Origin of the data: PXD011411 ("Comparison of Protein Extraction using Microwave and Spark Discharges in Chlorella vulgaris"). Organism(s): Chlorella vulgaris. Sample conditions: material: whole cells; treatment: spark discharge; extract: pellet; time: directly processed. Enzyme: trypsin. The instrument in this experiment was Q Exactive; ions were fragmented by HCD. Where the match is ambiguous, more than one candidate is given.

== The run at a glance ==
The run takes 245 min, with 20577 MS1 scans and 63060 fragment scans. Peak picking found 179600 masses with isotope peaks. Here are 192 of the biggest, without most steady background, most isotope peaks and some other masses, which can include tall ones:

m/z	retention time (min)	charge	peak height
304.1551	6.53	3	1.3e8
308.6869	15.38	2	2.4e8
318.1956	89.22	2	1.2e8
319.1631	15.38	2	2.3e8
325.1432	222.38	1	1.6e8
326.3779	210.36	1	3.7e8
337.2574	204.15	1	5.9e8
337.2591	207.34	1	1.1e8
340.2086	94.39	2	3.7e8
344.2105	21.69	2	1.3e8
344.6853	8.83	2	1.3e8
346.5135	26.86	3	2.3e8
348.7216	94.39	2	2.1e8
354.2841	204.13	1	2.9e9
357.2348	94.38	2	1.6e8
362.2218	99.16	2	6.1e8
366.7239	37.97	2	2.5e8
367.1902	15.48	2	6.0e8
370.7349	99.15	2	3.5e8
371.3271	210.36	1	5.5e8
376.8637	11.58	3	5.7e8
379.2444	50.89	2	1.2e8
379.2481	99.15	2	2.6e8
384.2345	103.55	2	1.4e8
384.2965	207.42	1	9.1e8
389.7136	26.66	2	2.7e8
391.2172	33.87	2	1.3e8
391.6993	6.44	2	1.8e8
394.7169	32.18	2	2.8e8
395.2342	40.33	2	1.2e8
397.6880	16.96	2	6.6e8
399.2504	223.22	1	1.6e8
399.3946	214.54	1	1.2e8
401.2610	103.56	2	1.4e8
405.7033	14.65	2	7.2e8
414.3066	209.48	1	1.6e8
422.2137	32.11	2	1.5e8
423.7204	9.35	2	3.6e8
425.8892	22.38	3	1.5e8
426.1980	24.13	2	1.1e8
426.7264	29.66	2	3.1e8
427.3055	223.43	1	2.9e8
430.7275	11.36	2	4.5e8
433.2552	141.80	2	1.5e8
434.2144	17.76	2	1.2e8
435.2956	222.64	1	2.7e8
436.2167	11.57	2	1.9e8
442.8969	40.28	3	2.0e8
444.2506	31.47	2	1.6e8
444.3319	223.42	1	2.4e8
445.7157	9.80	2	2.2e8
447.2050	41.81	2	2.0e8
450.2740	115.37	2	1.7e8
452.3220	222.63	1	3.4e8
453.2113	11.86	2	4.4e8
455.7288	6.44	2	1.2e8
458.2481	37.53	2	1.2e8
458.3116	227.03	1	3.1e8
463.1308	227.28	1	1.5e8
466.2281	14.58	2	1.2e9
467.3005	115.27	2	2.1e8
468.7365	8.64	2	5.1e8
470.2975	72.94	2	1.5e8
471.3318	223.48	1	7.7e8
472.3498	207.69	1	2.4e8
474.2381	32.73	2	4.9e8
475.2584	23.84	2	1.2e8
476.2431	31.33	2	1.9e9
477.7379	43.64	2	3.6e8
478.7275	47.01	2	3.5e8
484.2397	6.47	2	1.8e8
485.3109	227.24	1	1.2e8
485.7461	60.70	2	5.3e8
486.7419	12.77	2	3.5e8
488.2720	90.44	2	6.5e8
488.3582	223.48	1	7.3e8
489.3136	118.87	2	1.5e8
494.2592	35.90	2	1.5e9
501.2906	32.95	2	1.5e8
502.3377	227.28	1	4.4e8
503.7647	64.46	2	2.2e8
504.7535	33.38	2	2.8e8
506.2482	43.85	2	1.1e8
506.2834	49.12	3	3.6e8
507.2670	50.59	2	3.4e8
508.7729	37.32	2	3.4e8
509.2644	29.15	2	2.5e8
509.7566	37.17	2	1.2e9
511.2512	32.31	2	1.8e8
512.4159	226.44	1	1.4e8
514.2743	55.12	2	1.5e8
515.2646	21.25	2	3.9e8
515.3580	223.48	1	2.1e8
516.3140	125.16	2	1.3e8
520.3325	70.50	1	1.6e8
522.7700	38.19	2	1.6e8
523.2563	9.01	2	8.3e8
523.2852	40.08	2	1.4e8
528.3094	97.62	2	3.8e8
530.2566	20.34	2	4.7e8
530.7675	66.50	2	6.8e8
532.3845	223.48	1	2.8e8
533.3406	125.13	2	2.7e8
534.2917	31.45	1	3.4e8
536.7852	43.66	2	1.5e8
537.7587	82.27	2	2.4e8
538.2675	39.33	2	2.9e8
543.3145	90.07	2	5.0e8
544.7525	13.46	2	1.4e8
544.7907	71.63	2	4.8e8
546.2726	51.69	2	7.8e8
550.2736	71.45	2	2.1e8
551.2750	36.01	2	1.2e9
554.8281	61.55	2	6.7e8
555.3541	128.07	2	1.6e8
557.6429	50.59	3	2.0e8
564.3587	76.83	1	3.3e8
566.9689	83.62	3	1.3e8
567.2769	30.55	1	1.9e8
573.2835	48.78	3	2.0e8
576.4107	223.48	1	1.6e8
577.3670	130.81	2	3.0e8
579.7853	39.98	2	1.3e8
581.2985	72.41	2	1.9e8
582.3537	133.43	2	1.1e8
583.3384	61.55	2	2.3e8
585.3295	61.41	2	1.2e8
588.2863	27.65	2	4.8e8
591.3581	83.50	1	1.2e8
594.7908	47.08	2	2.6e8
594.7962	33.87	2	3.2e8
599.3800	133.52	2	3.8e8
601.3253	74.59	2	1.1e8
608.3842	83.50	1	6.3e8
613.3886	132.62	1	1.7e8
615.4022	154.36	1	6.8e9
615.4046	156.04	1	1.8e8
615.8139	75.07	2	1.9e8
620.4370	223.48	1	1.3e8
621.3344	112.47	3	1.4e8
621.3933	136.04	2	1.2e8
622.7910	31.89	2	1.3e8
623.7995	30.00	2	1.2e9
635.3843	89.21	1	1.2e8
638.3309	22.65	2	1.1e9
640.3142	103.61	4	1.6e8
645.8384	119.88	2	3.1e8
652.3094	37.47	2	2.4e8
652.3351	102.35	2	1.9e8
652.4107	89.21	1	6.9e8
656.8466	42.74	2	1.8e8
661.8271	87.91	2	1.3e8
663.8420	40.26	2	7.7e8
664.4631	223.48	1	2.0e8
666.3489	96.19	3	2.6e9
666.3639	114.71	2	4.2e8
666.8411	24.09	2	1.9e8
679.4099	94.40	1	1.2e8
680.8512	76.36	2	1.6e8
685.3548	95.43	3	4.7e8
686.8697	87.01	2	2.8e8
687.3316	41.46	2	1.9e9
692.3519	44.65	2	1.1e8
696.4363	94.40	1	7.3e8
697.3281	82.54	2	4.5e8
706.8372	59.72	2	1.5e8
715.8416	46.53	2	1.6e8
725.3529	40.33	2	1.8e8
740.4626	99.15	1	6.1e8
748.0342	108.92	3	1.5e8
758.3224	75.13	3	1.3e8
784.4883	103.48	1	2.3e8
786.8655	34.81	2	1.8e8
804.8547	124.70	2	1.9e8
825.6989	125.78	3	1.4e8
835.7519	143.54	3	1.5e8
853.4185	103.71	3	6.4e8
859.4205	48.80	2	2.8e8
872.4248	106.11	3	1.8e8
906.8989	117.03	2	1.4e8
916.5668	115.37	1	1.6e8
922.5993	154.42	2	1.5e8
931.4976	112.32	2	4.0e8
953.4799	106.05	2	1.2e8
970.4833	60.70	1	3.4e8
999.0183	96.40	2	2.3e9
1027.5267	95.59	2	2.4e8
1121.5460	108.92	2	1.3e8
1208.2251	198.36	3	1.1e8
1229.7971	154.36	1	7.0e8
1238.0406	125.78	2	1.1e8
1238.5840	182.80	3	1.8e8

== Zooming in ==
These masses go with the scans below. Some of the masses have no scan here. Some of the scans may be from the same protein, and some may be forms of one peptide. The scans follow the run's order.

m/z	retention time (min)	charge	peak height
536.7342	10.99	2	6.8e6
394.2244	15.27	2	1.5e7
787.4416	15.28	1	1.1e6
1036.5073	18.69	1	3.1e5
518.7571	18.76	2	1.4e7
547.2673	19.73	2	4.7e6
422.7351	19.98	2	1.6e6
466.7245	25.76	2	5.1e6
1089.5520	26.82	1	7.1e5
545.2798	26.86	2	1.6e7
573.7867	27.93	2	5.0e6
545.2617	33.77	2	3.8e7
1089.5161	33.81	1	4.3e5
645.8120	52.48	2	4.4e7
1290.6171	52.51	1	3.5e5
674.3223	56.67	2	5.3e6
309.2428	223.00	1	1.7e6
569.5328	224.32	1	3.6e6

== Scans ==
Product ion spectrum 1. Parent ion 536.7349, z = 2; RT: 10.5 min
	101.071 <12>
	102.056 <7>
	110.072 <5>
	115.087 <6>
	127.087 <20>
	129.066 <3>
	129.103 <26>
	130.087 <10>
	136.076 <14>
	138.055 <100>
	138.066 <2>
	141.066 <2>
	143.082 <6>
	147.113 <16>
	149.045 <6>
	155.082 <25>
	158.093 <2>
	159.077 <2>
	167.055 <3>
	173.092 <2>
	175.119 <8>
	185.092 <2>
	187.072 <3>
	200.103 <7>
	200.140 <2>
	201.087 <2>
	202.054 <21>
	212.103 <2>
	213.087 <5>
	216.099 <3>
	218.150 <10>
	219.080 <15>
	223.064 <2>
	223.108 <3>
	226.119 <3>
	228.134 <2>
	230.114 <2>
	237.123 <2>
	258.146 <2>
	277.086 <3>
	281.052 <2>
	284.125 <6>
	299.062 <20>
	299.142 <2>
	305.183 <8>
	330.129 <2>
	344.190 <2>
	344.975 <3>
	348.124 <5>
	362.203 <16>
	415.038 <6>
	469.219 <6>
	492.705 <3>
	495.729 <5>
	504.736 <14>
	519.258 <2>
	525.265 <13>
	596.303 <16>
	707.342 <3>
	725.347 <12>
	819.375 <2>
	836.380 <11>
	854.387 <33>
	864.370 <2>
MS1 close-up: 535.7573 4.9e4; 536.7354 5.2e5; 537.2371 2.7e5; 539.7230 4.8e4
Peptide: AM[Oxidation]EEAYGSAK (prob. 0.99)
Protein: Uncharacterized protein (D9Q98_008180, A0A9D4YSZ8)
Peak identities: immonium E (102.06) | y1-H2O (129.10) | y1-NH3 (130.09) | immonium Y (136.08) | y1 (147.11) | b2-CH4SO (155.08) | y2-H2O (200.14) | int. GSA (216.10) | y2 (218.15) | b2 (219.08) | b3-CH4SO (284.13) | y3 (305.18) | int. EEA (330.13) | y4-H2O (344.19) | b3 (348.12) | y4 (362.20) | y9-NH3²⁺ (492.71) | prec-CH4SO²⁺ (504.74) | y5 (525.27) | y6 (596.30) | y7-H2O (707.34) | y7 (725.35) | y8-H2O (836.38) | y8 (854.39)

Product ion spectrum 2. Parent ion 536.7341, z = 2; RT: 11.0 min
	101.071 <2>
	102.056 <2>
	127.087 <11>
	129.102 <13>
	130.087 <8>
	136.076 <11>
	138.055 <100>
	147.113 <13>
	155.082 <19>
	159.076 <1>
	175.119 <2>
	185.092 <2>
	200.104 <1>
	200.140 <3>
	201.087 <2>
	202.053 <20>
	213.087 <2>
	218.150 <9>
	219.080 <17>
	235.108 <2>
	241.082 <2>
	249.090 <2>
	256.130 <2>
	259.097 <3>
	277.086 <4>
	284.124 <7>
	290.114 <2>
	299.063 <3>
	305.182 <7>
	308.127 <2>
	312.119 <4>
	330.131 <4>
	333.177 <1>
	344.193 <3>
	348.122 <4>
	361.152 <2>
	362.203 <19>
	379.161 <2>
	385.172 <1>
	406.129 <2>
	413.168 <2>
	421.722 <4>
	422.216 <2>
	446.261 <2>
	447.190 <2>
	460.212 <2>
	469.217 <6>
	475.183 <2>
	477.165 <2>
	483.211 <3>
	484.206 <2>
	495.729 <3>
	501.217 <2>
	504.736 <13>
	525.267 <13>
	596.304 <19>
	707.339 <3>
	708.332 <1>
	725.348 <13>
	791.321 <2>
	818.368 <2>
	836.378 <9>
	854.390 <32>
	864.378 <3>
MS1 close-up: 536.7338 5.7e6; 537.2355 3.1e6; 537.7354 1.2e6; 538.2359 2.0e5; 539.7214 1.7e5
Same precursor as scan 1. The peaks in common include scan 1's y1, y2, y3, y4, y5, y6, y7 and y8.
Peptide: AM[Oxidation]EEAYGSAK (prob. 0.99)
Protein: Uncharacterized protein (D9Q98_008180, A0A9D4YSZ8)
Peak identities: immonium E (102.06) | y1-H2O (129.10) | y1-NH3 (130.09) | immonium Y (136.08) | y1 (147.11) | b2-CH4SO (155.08) | int. SA (159.08) | y2-H2O (200.14) | int. EA (201.09) | y2 (218.15) | b2 (219.08) | int. AY (235.11) | int. M[Oxidation]E-CO (249.09) | int. M[Oxidation]E (277.09) | b3-CH4SO (284.12) | int. YGS-H2O (290.11) | y3 (305.18) | int. YGS (308.13) | int. EEA-H2O (312.12) | int. EEA (330.13) | y4-H2O (344.19) | b3 (348.12) | y4 (362.20) | int. AYGS (379.16) | int. M[Oxidation]EE (406.13) | b4-CH4SO (413.17) | y9-CH4SO²⁺ (469.22) | b4 (477.17) | b5-CH4SO (484.21) | y9²⁺ (501.22) | prec-CH4SO²⁺ (504.74) | y5 (525.27) | y6 (596.30) | y7-H2O (707.34) | y7 (725.35) | b8-CH4SO (791.32) | y8-H2O (836.38) | y8 (854.39)

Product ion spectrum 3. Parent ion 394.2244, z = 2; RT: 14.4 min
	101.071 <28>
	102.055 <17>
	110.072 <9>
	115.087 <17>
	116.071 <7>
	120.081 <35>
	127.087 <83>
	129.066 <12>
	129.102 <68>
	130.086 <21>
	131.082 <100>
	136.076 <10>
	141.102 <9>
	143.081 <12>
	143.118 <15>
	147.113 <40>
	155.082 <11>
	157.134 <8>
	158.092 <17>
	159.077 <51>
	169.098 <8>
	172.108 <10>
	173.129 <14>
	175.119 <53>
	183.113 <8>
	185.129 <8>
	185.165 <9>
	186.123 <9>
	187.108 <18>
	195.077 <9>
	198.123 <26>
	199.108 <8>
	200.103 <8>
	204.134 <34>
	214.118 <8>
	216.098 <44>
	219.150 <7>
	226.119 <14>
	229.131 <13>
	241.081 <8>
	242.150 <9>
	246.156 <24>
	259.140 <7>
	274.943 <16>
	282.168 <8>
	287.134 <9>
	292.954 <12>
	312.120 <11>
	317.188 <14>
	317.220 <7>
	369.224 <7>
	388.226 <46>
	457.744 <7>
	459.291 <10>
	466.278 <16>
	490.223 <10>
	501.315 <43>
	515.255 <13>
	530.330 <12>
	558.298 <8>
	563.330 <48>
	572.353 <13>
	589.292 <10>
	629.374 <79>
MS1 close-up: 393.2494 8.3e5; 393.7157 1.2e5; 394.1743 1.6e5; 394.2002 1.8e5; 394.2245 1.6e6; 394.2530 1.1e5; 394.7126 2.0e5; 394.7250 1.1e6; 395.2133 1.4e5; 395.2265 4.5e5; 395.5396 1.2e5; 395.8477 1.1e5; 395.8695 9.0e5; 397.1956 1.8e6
Peptide: SAGALAAAR (prob. 0.99)
Protein: Uncharacterized protein (D9Q98_008180, A0A9D4YSZ8)
Peak identities: a2 (131.08) | y1-NH3 (158.09) | b2 (159.08) | y1 (175.12) | int. AGA (200.10) | int. AAA (214.12) | b3 (216.10) | y2-NH3 (229.13) | int. GAL (242.15) | y2 (246.16) | a4 (259.14) | b4 (287.13) | y4 (388.23) | y5 (501.32) | y6 (572.35) | y7 (629.37)

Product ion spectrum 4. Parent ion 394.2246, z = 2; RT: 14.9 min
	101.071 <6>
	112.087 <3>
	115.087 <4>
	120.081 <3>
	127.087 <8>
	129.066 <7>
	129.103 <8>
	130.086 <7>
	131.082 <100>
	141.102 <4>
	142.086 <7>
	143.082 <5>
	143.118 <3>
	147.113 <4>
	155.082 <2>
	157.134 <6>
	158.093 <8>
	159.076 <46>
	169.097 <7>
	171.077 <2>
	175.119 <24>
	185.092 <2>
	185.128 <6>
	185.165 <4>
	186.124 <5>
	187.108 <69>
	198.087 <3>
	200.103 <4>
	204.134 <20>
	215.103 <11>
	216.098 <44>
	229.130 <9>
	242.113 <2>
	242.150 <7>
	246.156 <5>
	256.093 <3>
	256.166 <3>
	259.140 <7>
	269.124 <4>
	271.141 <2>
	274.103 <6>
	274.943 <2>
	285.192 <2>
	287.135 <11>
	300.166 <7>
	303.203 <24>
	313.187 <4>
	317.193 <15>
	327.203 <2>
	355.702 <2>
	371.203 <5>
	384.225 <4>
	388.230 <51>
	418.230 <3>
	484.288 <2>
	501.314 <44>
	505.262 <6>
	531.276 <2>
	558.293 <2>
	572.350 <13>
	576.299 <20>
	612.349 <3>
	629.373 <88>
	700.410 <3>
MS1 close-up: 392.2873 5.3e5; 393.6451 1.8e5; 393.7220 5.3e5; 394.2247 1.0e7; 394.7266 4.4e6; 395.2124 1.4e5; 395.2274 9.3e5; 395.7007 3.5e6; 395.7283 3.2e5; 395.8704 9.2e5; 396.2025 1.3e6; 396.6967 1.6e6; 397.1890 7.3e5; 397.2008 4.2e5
Same precursor as scan 3. Shared peaks include scan 3's b3, b4, y1, y2, y4, y5, y6 and y7.
Peptide: SAGALAAAR (prob. 0.99)
Protein: Uncharacterized protein (D9Q98_008180, A0A9D4YSZ8)
Peak identities: int. AG-CO (101.07) | immonium R-NH3 (112.09) | int. AA-CO (115.09) | int. AG (129.07) | a2 (131.08) | int. AA (143.08) | int. AL-CO (157.13) | y1-NH3 (158.09) | b2 (159.08) | y1 (175.12) | int. AL (185.13) | b3-H2O (198.09) | int. AGA (200.10) | b3 (216.10) | y2-NH3 (229.13) | int. GAL (242.15) | y2 (246.16) | int. ALA (256.17) | a4 (259.14) | b4-H2O (269.12) | b4 (287.14) | y3-NH3 (300.17) | int. AGAL (313.19) | y3 (317.19) | int. ALAA (327.20) | y4-NH3 (371.20) | y4 (388.23) | y5-NH3 (484.29) | y5 (501.31) | y6 (572.35) | y7-NH3 (612.35) | y7 (629.37) | y8 (700.41)

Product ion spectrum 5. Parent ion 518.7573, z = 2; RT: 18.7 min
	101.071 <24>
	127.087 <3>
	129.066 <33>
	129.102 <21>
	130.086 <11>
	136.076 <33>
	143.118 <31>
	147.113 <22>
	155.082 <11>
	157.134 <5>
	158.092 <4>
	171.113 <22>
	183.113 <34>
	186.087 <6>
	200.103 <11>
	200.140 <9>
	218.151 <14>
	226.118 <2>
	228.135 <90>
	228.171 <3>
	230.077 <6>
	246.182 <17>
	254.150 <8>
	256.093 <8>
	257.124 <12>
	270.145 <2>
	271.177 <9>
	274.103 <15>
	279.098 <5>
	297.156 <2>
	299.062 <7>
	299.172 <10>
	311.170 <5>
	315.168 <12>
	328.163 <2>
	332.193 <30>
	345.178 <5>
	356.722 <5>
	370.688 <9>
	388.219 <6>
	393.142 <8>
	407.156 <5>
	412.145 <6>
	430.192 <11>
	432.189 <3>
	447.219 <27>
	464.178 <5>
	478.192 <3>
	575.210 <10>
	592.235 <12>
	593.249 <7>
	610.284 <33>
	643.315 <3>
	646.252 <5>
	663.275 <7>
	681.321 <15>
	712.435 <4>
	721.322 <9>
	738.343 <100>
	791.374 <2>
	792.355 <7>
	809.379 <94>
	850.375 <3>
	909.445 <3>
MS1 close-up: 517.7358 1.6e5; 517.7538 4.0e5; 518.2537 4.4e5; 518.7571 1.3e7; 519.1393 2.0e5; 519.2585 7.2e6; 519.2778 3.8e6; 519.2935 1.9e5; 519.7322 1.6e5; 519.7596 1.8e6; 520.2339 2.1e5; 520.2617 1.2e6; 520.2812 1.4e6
Peptide: GAVAGAYDNAK (prob. 0.99)
Protein: Uncharacterized protein (D9Q98_008180, A0A9D4YSZ8)
Peak identities: a2 (101.07) | b2 (129.07) | y1-H2O (129.10) | y1-NH3 (130.09) | immonium Y (136.08) | int. AV-CO (143.12) | y1 (147.11) | int. NA-CO (158.09) | int. AV (171.11) | int. NA (186.09) | int. AGA (200.10) | a3 (200.14) | y2 (218.15) | b3 (228.14) | int. DN (230.08) | a4 (271.18) | int. YD (279.10) | b4 (299.17) | y3-NH3 (315.17) | y3 (332.19) | int. YDN (393.14) | int. GAYD (407.16) | y4-NH3 (430.19) | y4 (447.22) | int. AYDN (464.18) | y5 (610.28) | y6 (681.32) | y7-NH3 (721.32) | y7 (738.34) | y8-H2O (791.37) | y8-NH3 (792.36) | y8 (809.38)

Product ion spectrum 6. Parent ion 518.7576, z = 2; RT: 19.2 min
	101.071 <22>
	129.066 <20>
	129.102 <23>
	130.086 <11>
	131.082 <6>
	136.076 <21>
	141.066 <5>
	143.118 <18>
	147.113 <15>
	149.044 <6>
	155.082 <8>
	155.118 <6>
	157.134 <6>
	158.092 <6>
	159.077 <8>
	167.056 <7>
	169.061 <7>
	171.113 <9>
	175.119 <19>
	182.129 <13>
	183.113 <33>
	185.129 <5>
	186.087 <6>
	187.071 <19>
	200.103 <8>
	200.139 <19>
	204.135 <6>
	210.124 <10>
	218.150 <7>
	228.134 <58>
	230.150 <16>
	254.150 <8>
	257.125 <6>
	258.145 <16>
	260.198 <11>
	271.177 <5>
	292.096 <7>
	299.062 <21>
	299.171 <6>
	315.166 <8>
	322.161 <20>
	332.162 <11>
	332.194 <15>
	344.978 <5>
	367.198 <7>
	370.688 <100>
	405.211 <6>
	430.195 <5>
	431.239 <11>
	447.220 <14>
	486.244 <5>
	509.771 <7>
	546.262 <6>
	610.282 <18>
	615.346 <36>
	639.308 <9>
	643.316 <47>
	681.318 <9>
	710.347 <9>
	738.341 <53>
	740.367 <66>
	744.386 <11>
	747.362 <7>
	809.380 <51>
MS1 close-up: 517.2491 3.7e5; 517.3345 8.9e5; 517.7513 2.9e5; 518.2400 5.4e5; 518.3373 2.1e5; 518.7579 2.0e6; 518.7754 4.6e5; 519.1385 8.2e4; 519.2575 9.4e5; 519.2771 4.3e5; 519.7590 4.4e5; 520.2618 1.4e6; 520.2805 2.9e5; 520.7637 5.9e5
Same precursor as scan 5. Shared peaks include that scan's y1, y2, y3, y4, y5, y6, y7 and y8.
Peptide: GAVAGAYDNAK (prob. 0.99)
Protein: Uncharacterized protein (D9Q98_008180, A0A9D4YSZ8)
Peak identities: a2 (101.07) | b2 (129.07) | y1-H2O (129.10) | y1-NH3 (130.09) | immonium Y (136.08) | y1 (147.11) | int. AGA (200.10) | a3 (200.14) | b3-H2O (210.12) | y2 (218.15) | b3 (228.13) | a4 (271.18) | b4 (299.17) | y3-NH3 (315.17) | y6-H2O²⁺ (332.16) | y3 (332.19) | y4-NH3 (430.20) | y4 (447.22) | y5 (610.28) | y6 (681.32) | y7 (738.34) | y8 (809.38)
Probable second peptide in the scan: SGM[Oxidation]EPLTER, 2+, precursor 518.24. Ions: y1 (175.12) | b3 (292.10) | y3 (405.21) | y5 (615.35) | y6 (744.39)

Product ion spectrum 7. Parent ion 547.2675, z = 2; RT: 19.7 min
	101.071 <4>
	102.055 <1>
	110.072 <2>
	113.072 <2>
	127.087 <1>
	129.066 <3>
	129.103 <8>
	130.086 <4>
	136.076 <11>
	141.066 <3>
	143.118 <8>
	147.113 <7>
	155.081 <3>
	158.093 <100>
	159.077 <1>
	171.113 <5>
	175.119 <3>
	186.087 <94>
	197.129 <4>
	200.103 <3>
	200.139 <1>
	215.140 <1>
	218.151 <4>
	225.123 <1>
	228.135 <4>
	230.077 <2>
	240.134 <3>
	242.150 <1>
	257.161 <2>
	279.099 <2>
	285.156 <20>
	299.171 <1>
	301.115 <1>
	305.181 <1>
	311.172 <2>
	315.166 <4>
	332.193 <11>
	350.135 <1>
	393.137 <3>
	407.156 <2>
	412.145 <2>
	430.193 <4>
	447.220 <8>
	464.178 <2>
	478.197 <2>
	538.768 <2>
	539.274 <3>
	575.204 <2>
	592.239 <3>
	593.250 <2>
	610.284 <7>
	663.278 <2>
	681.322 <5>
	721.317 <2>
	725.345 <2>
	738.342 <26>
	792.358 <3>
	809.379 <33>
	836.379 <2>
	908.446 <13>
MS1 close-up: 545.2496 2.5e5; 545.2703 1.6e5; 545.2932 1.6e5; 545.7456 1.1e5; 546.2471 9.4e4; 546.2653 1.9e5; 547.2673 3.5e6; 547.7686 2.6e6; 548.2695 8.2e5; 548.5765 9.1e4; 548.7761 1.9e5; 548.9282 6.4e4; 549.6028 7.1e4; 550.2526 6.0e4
Against scan 6, the neutral mass is about 57.02 Da heavier. Shared peaks include that scan's y1, y2, y3, y4, y5, y6, y7 and y8. Moved by the same mass: that scan's b2 to 186.09, b3 to 285.16.
Peptide: [Carbamidomethyl]-GAVAGAYDNAK (prob. 0.70)
Protein: Uncharacterized protein (D9Q98_008180, A0A9D4YSZ8), if the peptide is right
Peak identities: int. AG-CO (101.07) | int. AG (129.07) | y1-H2O (129.10) | y1-NH3 (130.09) | immonium Y (136.08) | int. AV-CO (143.12) | y1 (147.11) | a2 (158.09) | int. AV (171.11) | b2 (186.09) | int. AGA (200.10) | y2-H2O (200.14) | y2 (218.15) | int. VAG (228.14) | int. DN (230.08) | int. AVA (242.15) | a3 (257.16) | int. YD (279.10) | b3 (285.16) | int. AVAG (299.17) | int. DNA (301.12) | y3-NH3 (315.17) | y3 (332.19) | int. AYD (350.14) | int. GAYD (407.16) | y4-NH3 (430.19) | y4 (447.22) | int. AYDN (464.18) | y5 (610.28) | y6 (681.32) | y7-NH3 (721.32) | y7 (738.34) | y8-NH3 (792.36) | y8 (809.38) | y9 (908.45)

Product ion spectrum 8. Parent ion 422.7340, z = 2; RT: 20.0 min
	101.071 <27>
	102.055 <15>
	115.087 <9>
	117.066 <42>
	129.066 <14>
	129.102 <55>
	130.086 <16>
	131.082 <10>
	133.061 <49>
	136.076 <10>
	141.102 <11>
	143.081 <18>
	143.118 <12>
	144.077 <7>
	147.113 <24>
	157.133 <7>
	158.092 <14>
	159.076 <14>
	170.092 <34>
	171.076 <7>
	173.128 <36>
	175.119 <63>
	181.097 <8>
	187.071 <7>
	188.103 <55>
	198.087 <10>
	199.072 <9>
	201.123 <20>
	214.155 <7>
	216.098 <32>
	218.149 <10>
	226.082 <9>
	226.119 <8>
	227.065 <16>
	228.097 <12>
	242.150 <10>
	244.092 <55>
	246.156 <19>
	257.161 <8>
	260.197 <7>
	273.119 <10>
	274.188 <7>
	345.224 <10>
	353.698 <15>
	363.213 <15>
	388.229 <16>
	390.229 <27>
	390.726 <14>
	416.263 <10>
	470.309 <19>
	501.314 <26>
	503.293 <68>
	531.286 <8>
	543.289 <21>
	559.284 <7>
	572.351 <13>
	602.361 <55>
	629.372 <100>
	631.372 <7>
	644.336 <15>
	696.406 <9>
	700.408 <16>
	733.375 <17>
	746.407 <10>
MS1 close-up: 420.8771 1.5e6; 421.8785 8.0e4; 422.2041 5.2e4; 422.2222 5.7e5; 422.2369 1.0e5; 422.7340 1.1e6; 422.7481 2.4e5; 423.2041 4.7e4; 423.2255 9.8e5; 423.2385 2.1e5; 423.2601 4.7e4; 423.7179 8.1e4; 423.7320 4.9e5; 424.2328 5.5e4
Compared with scan 4, the neutral mass is about 57.02 Da heavier. Recurring here: scan 4's y1, y2, y4, y5, y6, y7 and y8. Moved by the same mass: scan 4's b2 to 216.10, b3 to 273.12.
Peptide: [Carbamidomethyl]-SAGALAAAR (prob. 0.80)
Protein: Uncharacterized protein (D9Q98_008180, A0A9D4YSZ8), if the peptide is right
Peak identities: a1 (117.07) | y1-NH3 (158.09) | y1 (175.12) | a2 (188.10) | b2-H2O (198.09) | b2 (216.10) | int. GAL (242.15) | y2 (246.16) | b3 (273.12) | y4 (388.23) | y5 (501.31) | y6 (572.35) | y7 (629.37) | y8 (700.41)

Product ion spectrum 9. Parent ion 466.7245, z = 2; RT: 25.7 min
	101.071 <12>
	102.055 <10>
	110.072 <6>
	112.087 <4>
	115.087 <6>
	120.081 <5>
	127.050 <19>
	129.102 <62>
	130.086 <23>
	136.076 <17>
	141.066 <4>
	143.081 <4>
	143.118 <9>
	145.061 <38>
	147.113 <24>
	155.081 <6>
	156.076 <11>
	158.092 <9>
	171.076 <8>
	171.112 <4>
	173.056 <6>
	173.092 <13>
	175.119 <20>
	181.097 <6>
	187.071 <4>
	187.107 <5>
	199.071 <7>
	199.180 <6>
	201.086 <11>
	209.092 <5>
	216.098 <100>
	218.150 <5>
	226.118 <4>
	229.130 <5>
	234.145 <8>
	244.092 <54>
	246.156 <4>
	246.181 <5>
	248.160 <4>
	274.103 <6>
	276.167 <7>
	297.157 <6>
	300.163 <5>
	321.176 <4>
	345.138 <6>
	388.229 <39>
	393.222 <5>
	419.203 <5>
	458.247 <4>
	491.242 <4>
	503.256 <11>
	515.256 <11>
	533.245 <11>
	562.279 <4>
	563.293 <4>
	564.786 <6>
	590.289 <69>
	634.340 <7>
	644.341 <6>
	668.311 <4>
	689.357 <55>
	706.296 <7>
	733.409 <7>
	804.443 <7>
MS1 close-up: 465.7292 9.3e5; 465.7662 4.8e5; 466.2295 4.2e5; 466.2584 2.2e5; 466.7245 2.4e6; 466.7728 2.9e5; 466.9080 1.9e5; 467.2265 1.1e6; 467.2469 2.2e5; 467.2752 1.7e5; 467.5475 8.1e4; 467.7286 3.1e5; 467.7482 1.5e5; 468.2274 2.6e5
Peptide: [Carbamidomethyl]-DAVSDAAAR (prob. 0.80); alternatively D[Carbamidomethyl]AVSDAAAR (prob. 0.05)
Localization is not certain.
Protein: Uncharacterized protein (D9Q98_008180, A0A9D4YSZ8)
Peak identities for the first candidate: immonium R-NH3 (112.09) | int. AA-CO (115.09) | int. AA (143.08) | int. AV-CO (143.12) | a1 (145.06) | y1-NH3 (158.09) | int. AV (171.11) | b1 (173.06) | y1 (175.12) | int. DA (187.07) | int. VS (187.11) | a2 (216.10) | y2-NH3 (229.13) | b2 (244.09) | y2 (246.16) | int. SDA (274.10) | y3-NH3 (300.16) | int. SDAA (345.14) | y4 (388.23) | y5 (503.26) | y6 (590.29) | y7 (689.36)

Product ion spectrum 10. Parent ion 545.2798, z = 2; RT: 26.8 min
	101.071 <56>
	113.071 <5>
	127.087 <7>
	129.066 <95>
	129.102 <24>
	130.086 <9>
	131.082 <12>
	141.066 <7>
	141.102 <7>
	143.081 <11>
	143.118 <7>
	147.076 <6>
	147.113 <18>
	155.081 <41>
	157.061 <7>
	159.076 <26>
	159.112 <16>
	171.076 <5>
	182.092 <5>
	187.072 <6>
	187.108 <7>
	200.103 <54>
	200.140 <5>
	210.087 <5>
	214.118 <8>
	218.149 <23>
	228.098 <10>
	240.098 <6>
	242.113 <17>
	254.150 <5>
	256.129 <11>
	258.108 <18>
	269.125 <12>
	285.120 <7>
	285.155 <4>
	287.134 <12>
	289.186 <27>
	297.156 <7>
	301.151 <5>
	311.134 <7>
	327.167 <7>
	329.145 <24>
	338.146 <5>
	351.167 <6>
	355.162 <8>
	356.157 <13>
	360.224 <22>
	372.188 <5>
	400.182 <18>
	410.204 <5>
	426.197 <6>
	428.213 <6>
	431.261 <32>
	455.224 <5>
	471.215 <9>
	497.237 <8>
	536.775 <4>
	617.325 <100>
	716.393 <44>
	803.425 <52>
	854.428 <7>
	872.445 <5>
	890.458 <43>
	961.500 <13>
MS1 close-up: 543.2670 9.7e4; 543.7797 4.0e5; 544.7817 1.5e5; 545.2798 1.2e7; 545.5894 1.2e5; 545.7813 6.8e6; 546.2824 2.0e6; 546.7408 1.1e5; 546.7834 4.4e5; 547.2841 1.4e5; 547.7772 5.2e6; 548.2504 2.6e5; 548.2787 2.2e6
Peptide: GAASSVADAAAAK (prob. 0.99)
Protein: Uncharacterized protein (D9Q98_008180, A0A9D4YSZ8)
Peak identities: a2 (101.07) | b2 (129.07) | y1-H2O (129.10) | y1-NH3 (130.09) | int. AS-CO (131.08) | int. AS-H2O (141.07) | int. AA (143.08) | y1 (147.11) | int. AS (159.08) | int. SV-CO (159.11) | b3-H2O (182.09) | int. AD (187.07) | int. SV (187.11) | b3 (200.10) | y2-H2O (200.14) | int. AAA (214.12) | y2 (218.15) | int. ADA (258.11) | b4-H2O (269.13) | int. AAAA (285.16) | b4 (287.13) | y3 (289.19) | int. ADAA (329.15) | b5-H2O (356.16) | y4 (360.22) | y5 (431.26) | b6-H2O (455.22) | y7 (617.33) | y8 (716.39) | y9 (803.43) | y10-H2O (872.45) | y10 (890.46) | y11 (961.50)

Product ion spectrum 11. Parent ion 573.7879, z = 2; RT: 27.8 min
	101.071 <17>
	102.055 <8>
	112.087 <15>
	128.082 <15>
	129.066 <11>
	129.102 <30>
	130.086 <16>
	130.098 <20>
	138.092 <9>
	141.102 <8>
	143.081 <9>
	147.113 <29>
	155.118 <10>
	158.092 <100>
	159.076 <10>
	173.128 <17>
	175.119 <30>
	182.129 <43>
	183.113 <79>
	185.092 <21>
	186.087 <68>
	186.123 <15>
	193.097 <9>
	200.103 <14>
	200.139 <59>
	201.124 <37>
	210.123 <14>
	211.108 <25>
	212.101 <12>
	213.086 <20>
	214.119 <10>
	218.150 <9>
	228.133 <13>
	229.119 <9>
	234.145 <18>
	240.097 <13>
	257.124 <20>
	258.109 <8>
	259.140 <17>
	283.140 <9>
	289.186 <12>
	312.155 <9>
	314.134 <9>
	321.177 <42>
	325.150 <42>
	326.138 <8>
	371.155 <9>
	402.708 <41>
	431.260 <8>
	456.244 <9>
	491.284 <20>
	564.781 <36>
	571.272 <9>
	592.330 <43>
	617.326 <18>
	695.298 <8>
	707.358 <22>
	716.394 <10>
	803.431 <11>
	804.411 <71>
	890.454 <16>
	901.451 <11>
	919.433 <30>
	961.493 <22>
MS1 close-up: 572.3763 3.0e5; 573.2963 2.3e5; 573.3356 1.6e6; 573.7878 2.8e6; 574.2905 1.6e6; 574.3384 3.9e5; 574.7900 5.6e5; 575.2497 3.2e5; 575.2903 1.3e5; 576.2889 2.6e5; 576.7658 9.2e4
Against scan 10, the neutral mass is about 57.02 Da heavier. Recurring here: that scan's y2, y3, y5, y7, y8, y9, y10 and y11. Moved by the same mass: that scan's b2 to 186.09, b3 to 257.12.
Peptide: [Carbamidomethyl]-GAASSVADAAAAK (prob. 0.65)
Protein: Uncharacterized protein (D9Q98_008180, A0A9D4YSZ8), if the peptide is right
Peak identities: y1-H2O (129.10) | y1-NH3 (130.09) | y1 (147.11) | a2 (158.09) | b2 (186.09) | y2-H2O (200.14) | y2-NH3 (201.12) | int. AAA (214.12) | y2 (218.15) | b3 (257.12) | int. ADA (258.11) | y3 (289.19) | y5 (431.26) | prec-H2O²⁺ (564.78) | y7 (617.33) | y8 (716.39) | y9 (803.43) | y10 (890.45) | y11 (961.49)

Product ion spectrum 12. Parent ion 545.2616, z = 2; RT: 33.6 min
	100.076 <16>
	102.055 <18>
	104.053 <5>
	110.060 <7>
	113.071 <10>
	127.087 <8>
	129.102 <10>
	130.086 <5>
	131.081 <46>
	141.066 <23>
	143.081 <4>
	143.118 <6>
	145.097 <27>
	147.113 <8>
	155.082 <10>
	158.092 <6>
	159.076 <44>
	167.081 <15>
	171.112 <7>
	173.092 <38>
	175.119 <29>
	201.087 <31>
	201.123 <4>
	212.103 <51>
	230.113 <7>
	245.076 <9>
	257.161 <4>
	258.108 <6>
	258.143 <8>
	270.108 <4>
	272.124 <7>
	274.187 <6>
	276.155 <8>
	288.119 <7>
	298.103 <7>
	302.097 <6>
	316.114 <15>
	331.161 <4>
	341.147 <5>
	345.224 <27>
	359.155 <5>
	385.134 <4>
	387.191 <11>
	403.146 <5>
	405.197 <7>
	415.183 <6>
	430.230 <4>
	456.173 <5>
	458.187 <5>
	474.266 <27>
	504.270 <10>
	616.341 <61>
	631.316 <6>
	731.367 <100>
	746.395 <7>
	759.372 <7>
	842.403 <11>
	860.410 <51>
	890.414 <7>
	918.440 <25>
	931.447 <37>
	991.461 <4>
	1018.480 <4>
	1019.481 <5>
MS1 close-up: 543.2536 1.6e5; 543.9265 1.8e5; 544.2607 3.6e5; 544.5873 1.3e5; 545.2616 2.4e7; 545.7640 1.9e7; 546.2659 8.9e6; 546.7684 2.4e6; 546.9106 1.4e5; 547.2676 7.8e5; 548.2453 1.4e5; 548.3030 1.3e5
Peptide: ASAEDAAEAVR (prob. 0.99)
Protein: Uncharacterized protein (D9Q98_008180, A0A9D4YSZ8)
Peak identities: immonium E (102.06) | a2 (131.08) | b2-H2O (141.07) | int. AA (143.08) | int. AV-CO (143.12) | y1-NH3 (158.09) | b2 (159.08) | int. AV (171.11) | int. AE-CO (173.09) | y1 (175.12) | int. AE (201.09) | b3-H2O (212.10) | b3 (230.11) | int. ED (245.08) | y2-NH3 (257.16) | int. DAA (258.11) | int. SAE-H2O (270.11) | int. AAE (272.12) | y2 (274.19) | int. SAE (288.12) | int. AED-H2O (298.10) | int. AED (316.11) | a4 (331.16) | b4-H2O (341.15) | y3 (345.22) | b4 (359.16) | int. SAED (403.15) | b5-H2O (456.17) | y4 (474.27) | y6 (616.34) | y7 (731.37) | y8-H2O (842.40) | y8 (860.41) | y9 (931.45) | y10 (1018.48) | y10 iso1 (1019.48)

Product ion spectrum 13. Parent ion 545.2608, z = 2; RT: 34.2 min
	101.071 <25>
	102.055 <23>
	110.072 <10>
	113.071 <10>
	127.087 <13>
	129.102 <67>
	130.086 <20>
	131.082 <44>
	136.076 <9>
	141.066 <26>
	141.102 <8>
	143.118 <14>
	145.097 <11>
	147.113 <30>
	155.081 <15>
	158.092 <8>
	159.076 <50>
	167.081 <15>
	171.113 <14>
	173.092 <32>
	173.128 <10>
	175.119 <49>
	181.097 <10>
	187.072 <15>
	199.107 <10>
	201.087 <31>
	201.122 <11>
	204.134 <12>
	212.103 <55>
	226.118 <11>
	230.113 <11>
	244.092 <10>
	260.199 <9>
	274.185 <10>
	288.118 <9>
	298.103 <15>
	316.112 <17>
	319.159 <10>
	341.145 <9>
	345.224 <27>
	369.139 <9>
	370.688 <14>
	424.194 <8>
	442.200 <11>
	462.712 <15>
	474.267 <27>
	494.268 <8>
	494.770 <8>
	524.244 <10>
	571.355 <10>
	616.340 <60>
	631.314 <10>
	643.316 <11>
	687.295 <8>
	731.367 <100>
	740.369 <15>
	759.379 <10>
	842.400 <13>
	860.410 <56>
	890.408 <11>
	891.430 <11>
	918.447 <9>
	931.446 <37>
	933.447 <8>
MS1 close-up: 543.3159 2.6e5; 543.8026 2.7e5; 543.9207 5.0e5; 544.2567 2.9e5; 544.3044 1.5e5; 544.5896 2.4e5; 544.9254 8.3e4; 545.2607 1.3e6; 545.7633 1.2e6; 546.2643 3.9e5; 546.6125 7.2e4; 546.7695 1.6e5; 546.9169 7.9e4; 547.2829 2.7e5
Same precursor as scan 12. Shared peaks include scan 12's y1, y2, y3, y4, y6, y7, y8 and y9.
Peptide: ASAEDAAEAVR (prob. 0.99)
Protein: Uncharacterized protein (D9Q98_008180, A0A9D4YSZ8)
Peak identities: immonium E (102.06) | a2 (131.08) | b2-H2O (141.07) | int. AV-CO (143.12) | y1-NH3 (158.09) | b2 (159.08) | int. AV (171.11) | int. AE-CO (173.09) | y1 (175.12) | int. DA (187.07) | int. AE (201.09) | b3-H2O (212.10) | b3 (230.11) | y2 (274.19) | int. SAE (288.12) | int. AED-H2O (298.10) | int. AED (316.11) | b4-H2O (341.15) | y3 (345.22) | y4 (474.27) | y6 (616.34) | y7 (731.37) | y8-H2O (842.40) | y8 (860.41) | y9 (931.45)

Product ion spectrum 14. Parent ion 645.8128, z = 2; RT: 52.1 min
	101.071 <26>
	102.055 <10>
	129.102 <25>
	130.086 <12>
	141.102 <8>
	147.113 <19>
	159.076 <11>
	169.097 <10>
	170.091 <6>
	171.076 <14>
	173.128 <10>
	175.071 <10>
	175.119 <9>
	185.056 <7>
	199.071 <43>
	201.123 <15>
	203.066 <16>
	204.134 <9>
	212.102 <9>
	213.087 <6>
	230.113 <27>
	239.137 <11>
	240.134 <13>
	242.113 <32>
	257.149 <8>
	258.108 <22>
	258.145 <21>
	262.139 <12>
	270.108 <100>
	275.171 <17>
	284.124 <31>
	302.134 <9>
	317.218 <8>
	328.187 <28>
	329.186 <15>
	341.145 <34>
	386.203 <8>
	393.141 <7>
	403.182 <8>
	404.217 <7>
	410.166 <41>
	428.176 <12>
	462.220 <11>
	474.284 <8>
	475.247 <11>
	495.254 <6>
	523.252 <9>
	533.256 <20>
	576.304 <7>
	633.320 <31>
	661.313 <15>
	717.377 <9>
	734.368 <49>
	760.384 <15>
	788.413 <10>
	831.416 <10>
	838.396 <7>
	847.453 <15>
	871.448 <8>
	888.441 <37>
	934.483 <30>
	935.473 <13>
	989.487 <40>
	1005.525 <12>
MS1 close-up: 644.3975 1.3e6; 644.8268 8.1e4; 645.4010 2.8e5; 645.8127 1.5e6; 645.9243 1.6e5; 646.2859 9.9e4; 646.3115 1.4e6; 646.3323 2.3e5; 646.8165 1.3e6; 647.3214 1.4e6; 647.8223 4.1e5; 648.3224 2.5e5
Peptide: DSVTGAVQAAEDK (prob. 0.99)
Protein: Uncharacterized protein (D9Q98_008180, A0A9D4YSZ8)
Peak identities: immonium Q (101.07) | immonium E (102.06) | y1-H2O (129.10) | y1-NH3 (130.09) | y1 (147.11) | a2 (175.07) | b2-H2O (185.06) | b2 (203.07) | int. TGA-H2O (212.10) | int. TGA (230.11) | int. VTG-H2O (240.13) | int. VTG (258.15) | y2 (262.14) | b3-H2O (284.12) | b3 (302.13) | b4 (403.18) | y4 (462.22) | y5 (533.26) | y6 (661.31) | y7 (760.38) | y8 (831.42) | y9 (888.44) | y10 (989.49)

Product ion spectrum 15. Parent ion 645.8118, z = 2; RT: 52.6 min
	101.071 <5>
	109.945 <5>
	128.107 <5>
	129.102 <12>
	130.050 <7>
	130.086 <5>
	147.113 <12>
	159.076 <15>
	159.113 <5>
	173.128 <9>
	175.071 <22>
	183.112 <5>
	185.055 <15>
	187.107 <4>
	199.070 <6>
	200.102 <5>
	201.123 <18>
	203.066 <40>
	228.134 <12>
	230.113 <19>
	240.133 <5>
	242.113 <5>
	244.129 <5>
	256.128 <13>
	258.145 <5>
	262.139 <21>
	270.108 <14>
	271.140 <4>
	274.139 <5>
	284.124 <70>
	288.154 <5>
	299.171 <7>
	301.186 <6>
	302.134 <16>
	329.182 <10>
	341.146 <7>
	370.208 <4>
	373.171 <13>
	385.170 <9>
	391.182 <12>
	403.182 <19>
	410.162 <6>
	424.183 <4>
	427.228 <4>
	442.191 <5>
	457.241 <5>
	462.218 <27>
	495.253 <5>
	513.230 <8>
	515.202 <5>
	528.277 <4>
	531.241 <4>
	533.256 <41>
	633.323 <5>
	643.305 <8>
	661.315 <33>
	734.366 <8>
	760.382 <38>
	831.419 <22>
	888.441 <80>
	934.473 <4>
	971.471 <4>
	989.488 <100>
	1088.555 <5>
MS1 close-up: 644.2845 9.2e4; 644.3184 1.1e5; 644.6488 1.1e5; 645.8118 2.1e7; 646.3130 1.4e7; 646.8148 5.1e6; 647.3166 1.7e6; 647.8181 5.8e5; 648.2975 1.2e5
The same precursor as scan 14. The peaks in common include scan 14's y2, y4, y5, y6, y7, y8, y9 and y10.
Peptide: DSVTGAVQAAEDK (prob. 0.99)
Protein: Uncharacterized protein (D9Q98_008180, A0A9D4YSZ8)
Peak identities: immonium Q (101.07) | y1-H2O (129.10) | y1-NH3 (130.09) | y1 (147.11) | int. TG (159.08) | int. SV-CO (159.11) | int. VT-CO (173.13) | a2 (175.07) | int. VT-H2O (183.11) | b2-H2O (185.06) | int. SV (187.11) | int. QA (200.10) | int. VT (201.12) | b2 (203.07) | int. VQ (228.13) | int. TGA (230.11) | int. VTG-H2O (240.13) | y2-H2O (244.13) | int. VTG (258.15) | y2 (262.14) | int. QAA (271.14) | a3 (274.14) | b3-H2O (284.12) | int. SVT (288.15) | int. AVQ (299.17) | b3 (302.13) | int. VTGA (329.18) | int. AVQA (370.21) | y3-H2O (373.17) | b4-H2O (385.17) | y3 (391.18) | b4 (403.18) | b5-H2O (442.19) | y4 (462.22) | y10²⁺ (495.25) | b6-H2O (513.23) | b6 (531.24) | y5 (533.26) | y6-H2O (643.31) | y6 (661.32) | y7 (760.38) | y8 (831.42) | y9 (888.44) | y10-H2O (971.47) | y10 (989.49) | y11 (1088.56)

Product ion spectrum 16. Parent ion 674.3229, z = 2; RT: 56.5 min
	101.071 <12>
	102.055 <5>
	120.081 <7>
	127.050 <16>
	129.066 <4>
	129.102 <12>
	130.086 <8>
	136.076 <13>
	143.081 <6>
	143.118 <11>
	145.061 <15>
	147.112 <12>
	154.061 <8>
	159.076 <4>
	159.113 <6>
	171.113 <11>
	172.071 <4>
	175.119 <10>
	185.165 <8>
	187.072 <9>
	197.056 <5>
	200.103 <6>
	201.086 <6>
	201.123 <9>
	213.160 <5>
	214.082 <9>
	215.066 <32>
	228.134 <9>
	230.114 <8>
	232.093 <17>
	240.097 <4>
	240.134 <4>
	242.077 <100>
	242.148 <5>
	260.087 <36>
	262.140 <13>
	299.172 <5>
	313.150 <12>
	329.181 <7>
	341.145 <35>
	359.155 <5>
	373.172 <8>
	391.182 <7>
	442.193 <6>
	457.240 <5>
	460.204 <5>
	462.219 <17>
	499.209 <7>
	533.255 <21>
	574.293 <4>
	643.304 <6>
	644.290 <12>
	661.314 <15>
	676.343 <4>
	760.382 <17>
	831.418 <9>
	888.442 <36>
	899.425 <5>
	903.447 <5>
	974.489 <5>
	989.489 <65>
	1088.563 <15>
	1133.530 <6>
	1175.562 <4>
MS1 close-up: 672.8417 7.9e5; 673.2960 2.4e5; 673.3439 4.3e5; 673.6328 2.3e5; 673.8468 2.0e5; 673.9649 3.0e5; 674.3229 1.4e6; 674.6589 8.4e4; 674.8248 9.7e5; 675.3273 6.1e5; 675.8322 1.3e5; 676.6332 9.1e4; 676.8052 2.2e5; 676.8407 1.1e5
Compared with scan 14, this peptide measures about 57.02 Da heavier. Shared peaks include scan 14's y2, y4, y5, y6, y7, y8, y9 and y10. Moved by the same mass: scan 14's b2 to 260.09, b3 to 359.16, b4 to 460.20.
Peptide: [Carbamidomethyl]-DSVTGAVQAAEDK (prob. 0.70)
Protein: Uncharacterized protein (D9Q98_008180, A0A9D4YSZ8), if the peptide is right
Peak identities: immonium Q (101.07) | immonium E (102.06) | int. GA (129.07) | y1-H2O (129.10) | y1-NH3 (130.09) | int. AA (143.08) | int. AV-CO (143.12) | a1 (145.06) | y1 (147.11) | int. TG (159.08) | int. AV (171.11) | int. QA (200.10) | int. AE (201.09) | int. VT (201.12) | int. VQ (228.13) | int. TGA (230.11) | a2 (232.09) | b2-H2O (242.08) | b2 (260.09) | y2 (262.14) | int. AVQ (299.17) | int. VTGA (329.18) | b3-H2O (341.15) | b3 (359.16) | y3-H2O (373.17) | y3 (391.18) | b4-H2O (442.19) | b4 (460.20) | y4 (462.22) | b5-H2O (499.21) | y5 (533.26) | y6-H2O (643.30) | y6-NH3 (644.29) | y6 (661.31) | y7 (760.38) | y8 (831.42) | y9 (888.44) | y10 (989.49) | y11 (1088.56)

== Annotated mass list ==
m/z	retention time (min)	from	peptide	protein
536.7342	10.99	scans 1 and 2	AM[Oxidation]EEAYGSAK	Uncharacterized protein (A0A9D4YSZ8)
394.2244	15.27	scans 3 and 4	SAGALAAAR	Uncharacterized protein (A0A9D4YSZ8)
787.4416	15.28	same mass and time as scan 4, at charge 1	SAGALAAAR	Uncharacterized protein (A0A9D4YSZ8)
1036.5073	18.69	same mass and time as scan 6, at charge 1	GAVAGAYDNAK	Uncharacterized protein (A0A9D4YSZ8)
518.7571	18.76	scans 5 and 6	GAVAGAYDNAK	Uncharacterized protein (A0A9D4YSZ8)
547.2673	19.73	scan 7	[Carbamidomethyl]-GAVAGAYDNAK (uncertain)	Uncharacterized protein (A0A9D4YSZ8), if the peptide is right
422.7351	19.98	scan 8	[Carbamidomethyl]-SAGALAAAR (uncertain)	Uncharacterized protein (A0A9D4YSZ8), if the peptide is right
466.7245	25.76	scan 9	[Carbamidomethyl]-DAVSDAAAR (site uncertain)	Uncharacterized protein (A0A9D4YSZ8)
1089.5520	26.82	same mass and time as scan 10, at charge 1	GAASSVADAAAAK	Uncharacterized protein (A0A9D4YSZ8)
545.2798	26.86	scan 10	GAASSVADAAAAK	Uncharacterized protein (A0A9D4YSZ8)
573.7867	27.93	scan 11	[Carbamidomethyl]-GAASSVADAAAAK (uncertain)	Uncharacterized protein (A0A9D4YSZ8), if the peptide is right
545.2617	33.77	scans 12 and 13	ASAEDAAEAVR	Uncharacterized protein (A0A9D4YSZ8)
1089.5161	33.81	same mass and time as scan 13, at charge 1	ASAEDAAEAVR	Uncharacterized protein (A0A9D4YSZ8)
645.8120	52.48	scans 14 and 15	DSVTGAVQAAEDK	Uncharacterized protein (A0A9D4YSZ8)
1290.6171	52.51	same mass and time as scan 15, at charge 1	DSVTGAVQAAEDK	Uncharacterized protein (A0A9D4YSZ8)
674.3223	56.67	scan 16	[Carbamidomethyl]-DSVTGAVQAAEDK (uncertain)	Uncharacterized protein (A0A9D4YSZ8), if the peptide is right
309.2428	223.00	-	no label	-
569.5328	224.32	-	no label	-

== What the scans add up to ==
- Scans 1, 2, 3, 4, 5, 6, 9, 10, 12, 13, 14 and 15: 7 peptides of Uncharacterized protein (D9Q98_008180, A0A9D4YSZ8). These scans cover residues 482-494, 500-508, 561-570, 589-610, 613-621 and 629-641 of its 764 residues. Scans 7, 8, 11 and 16 may belong here too.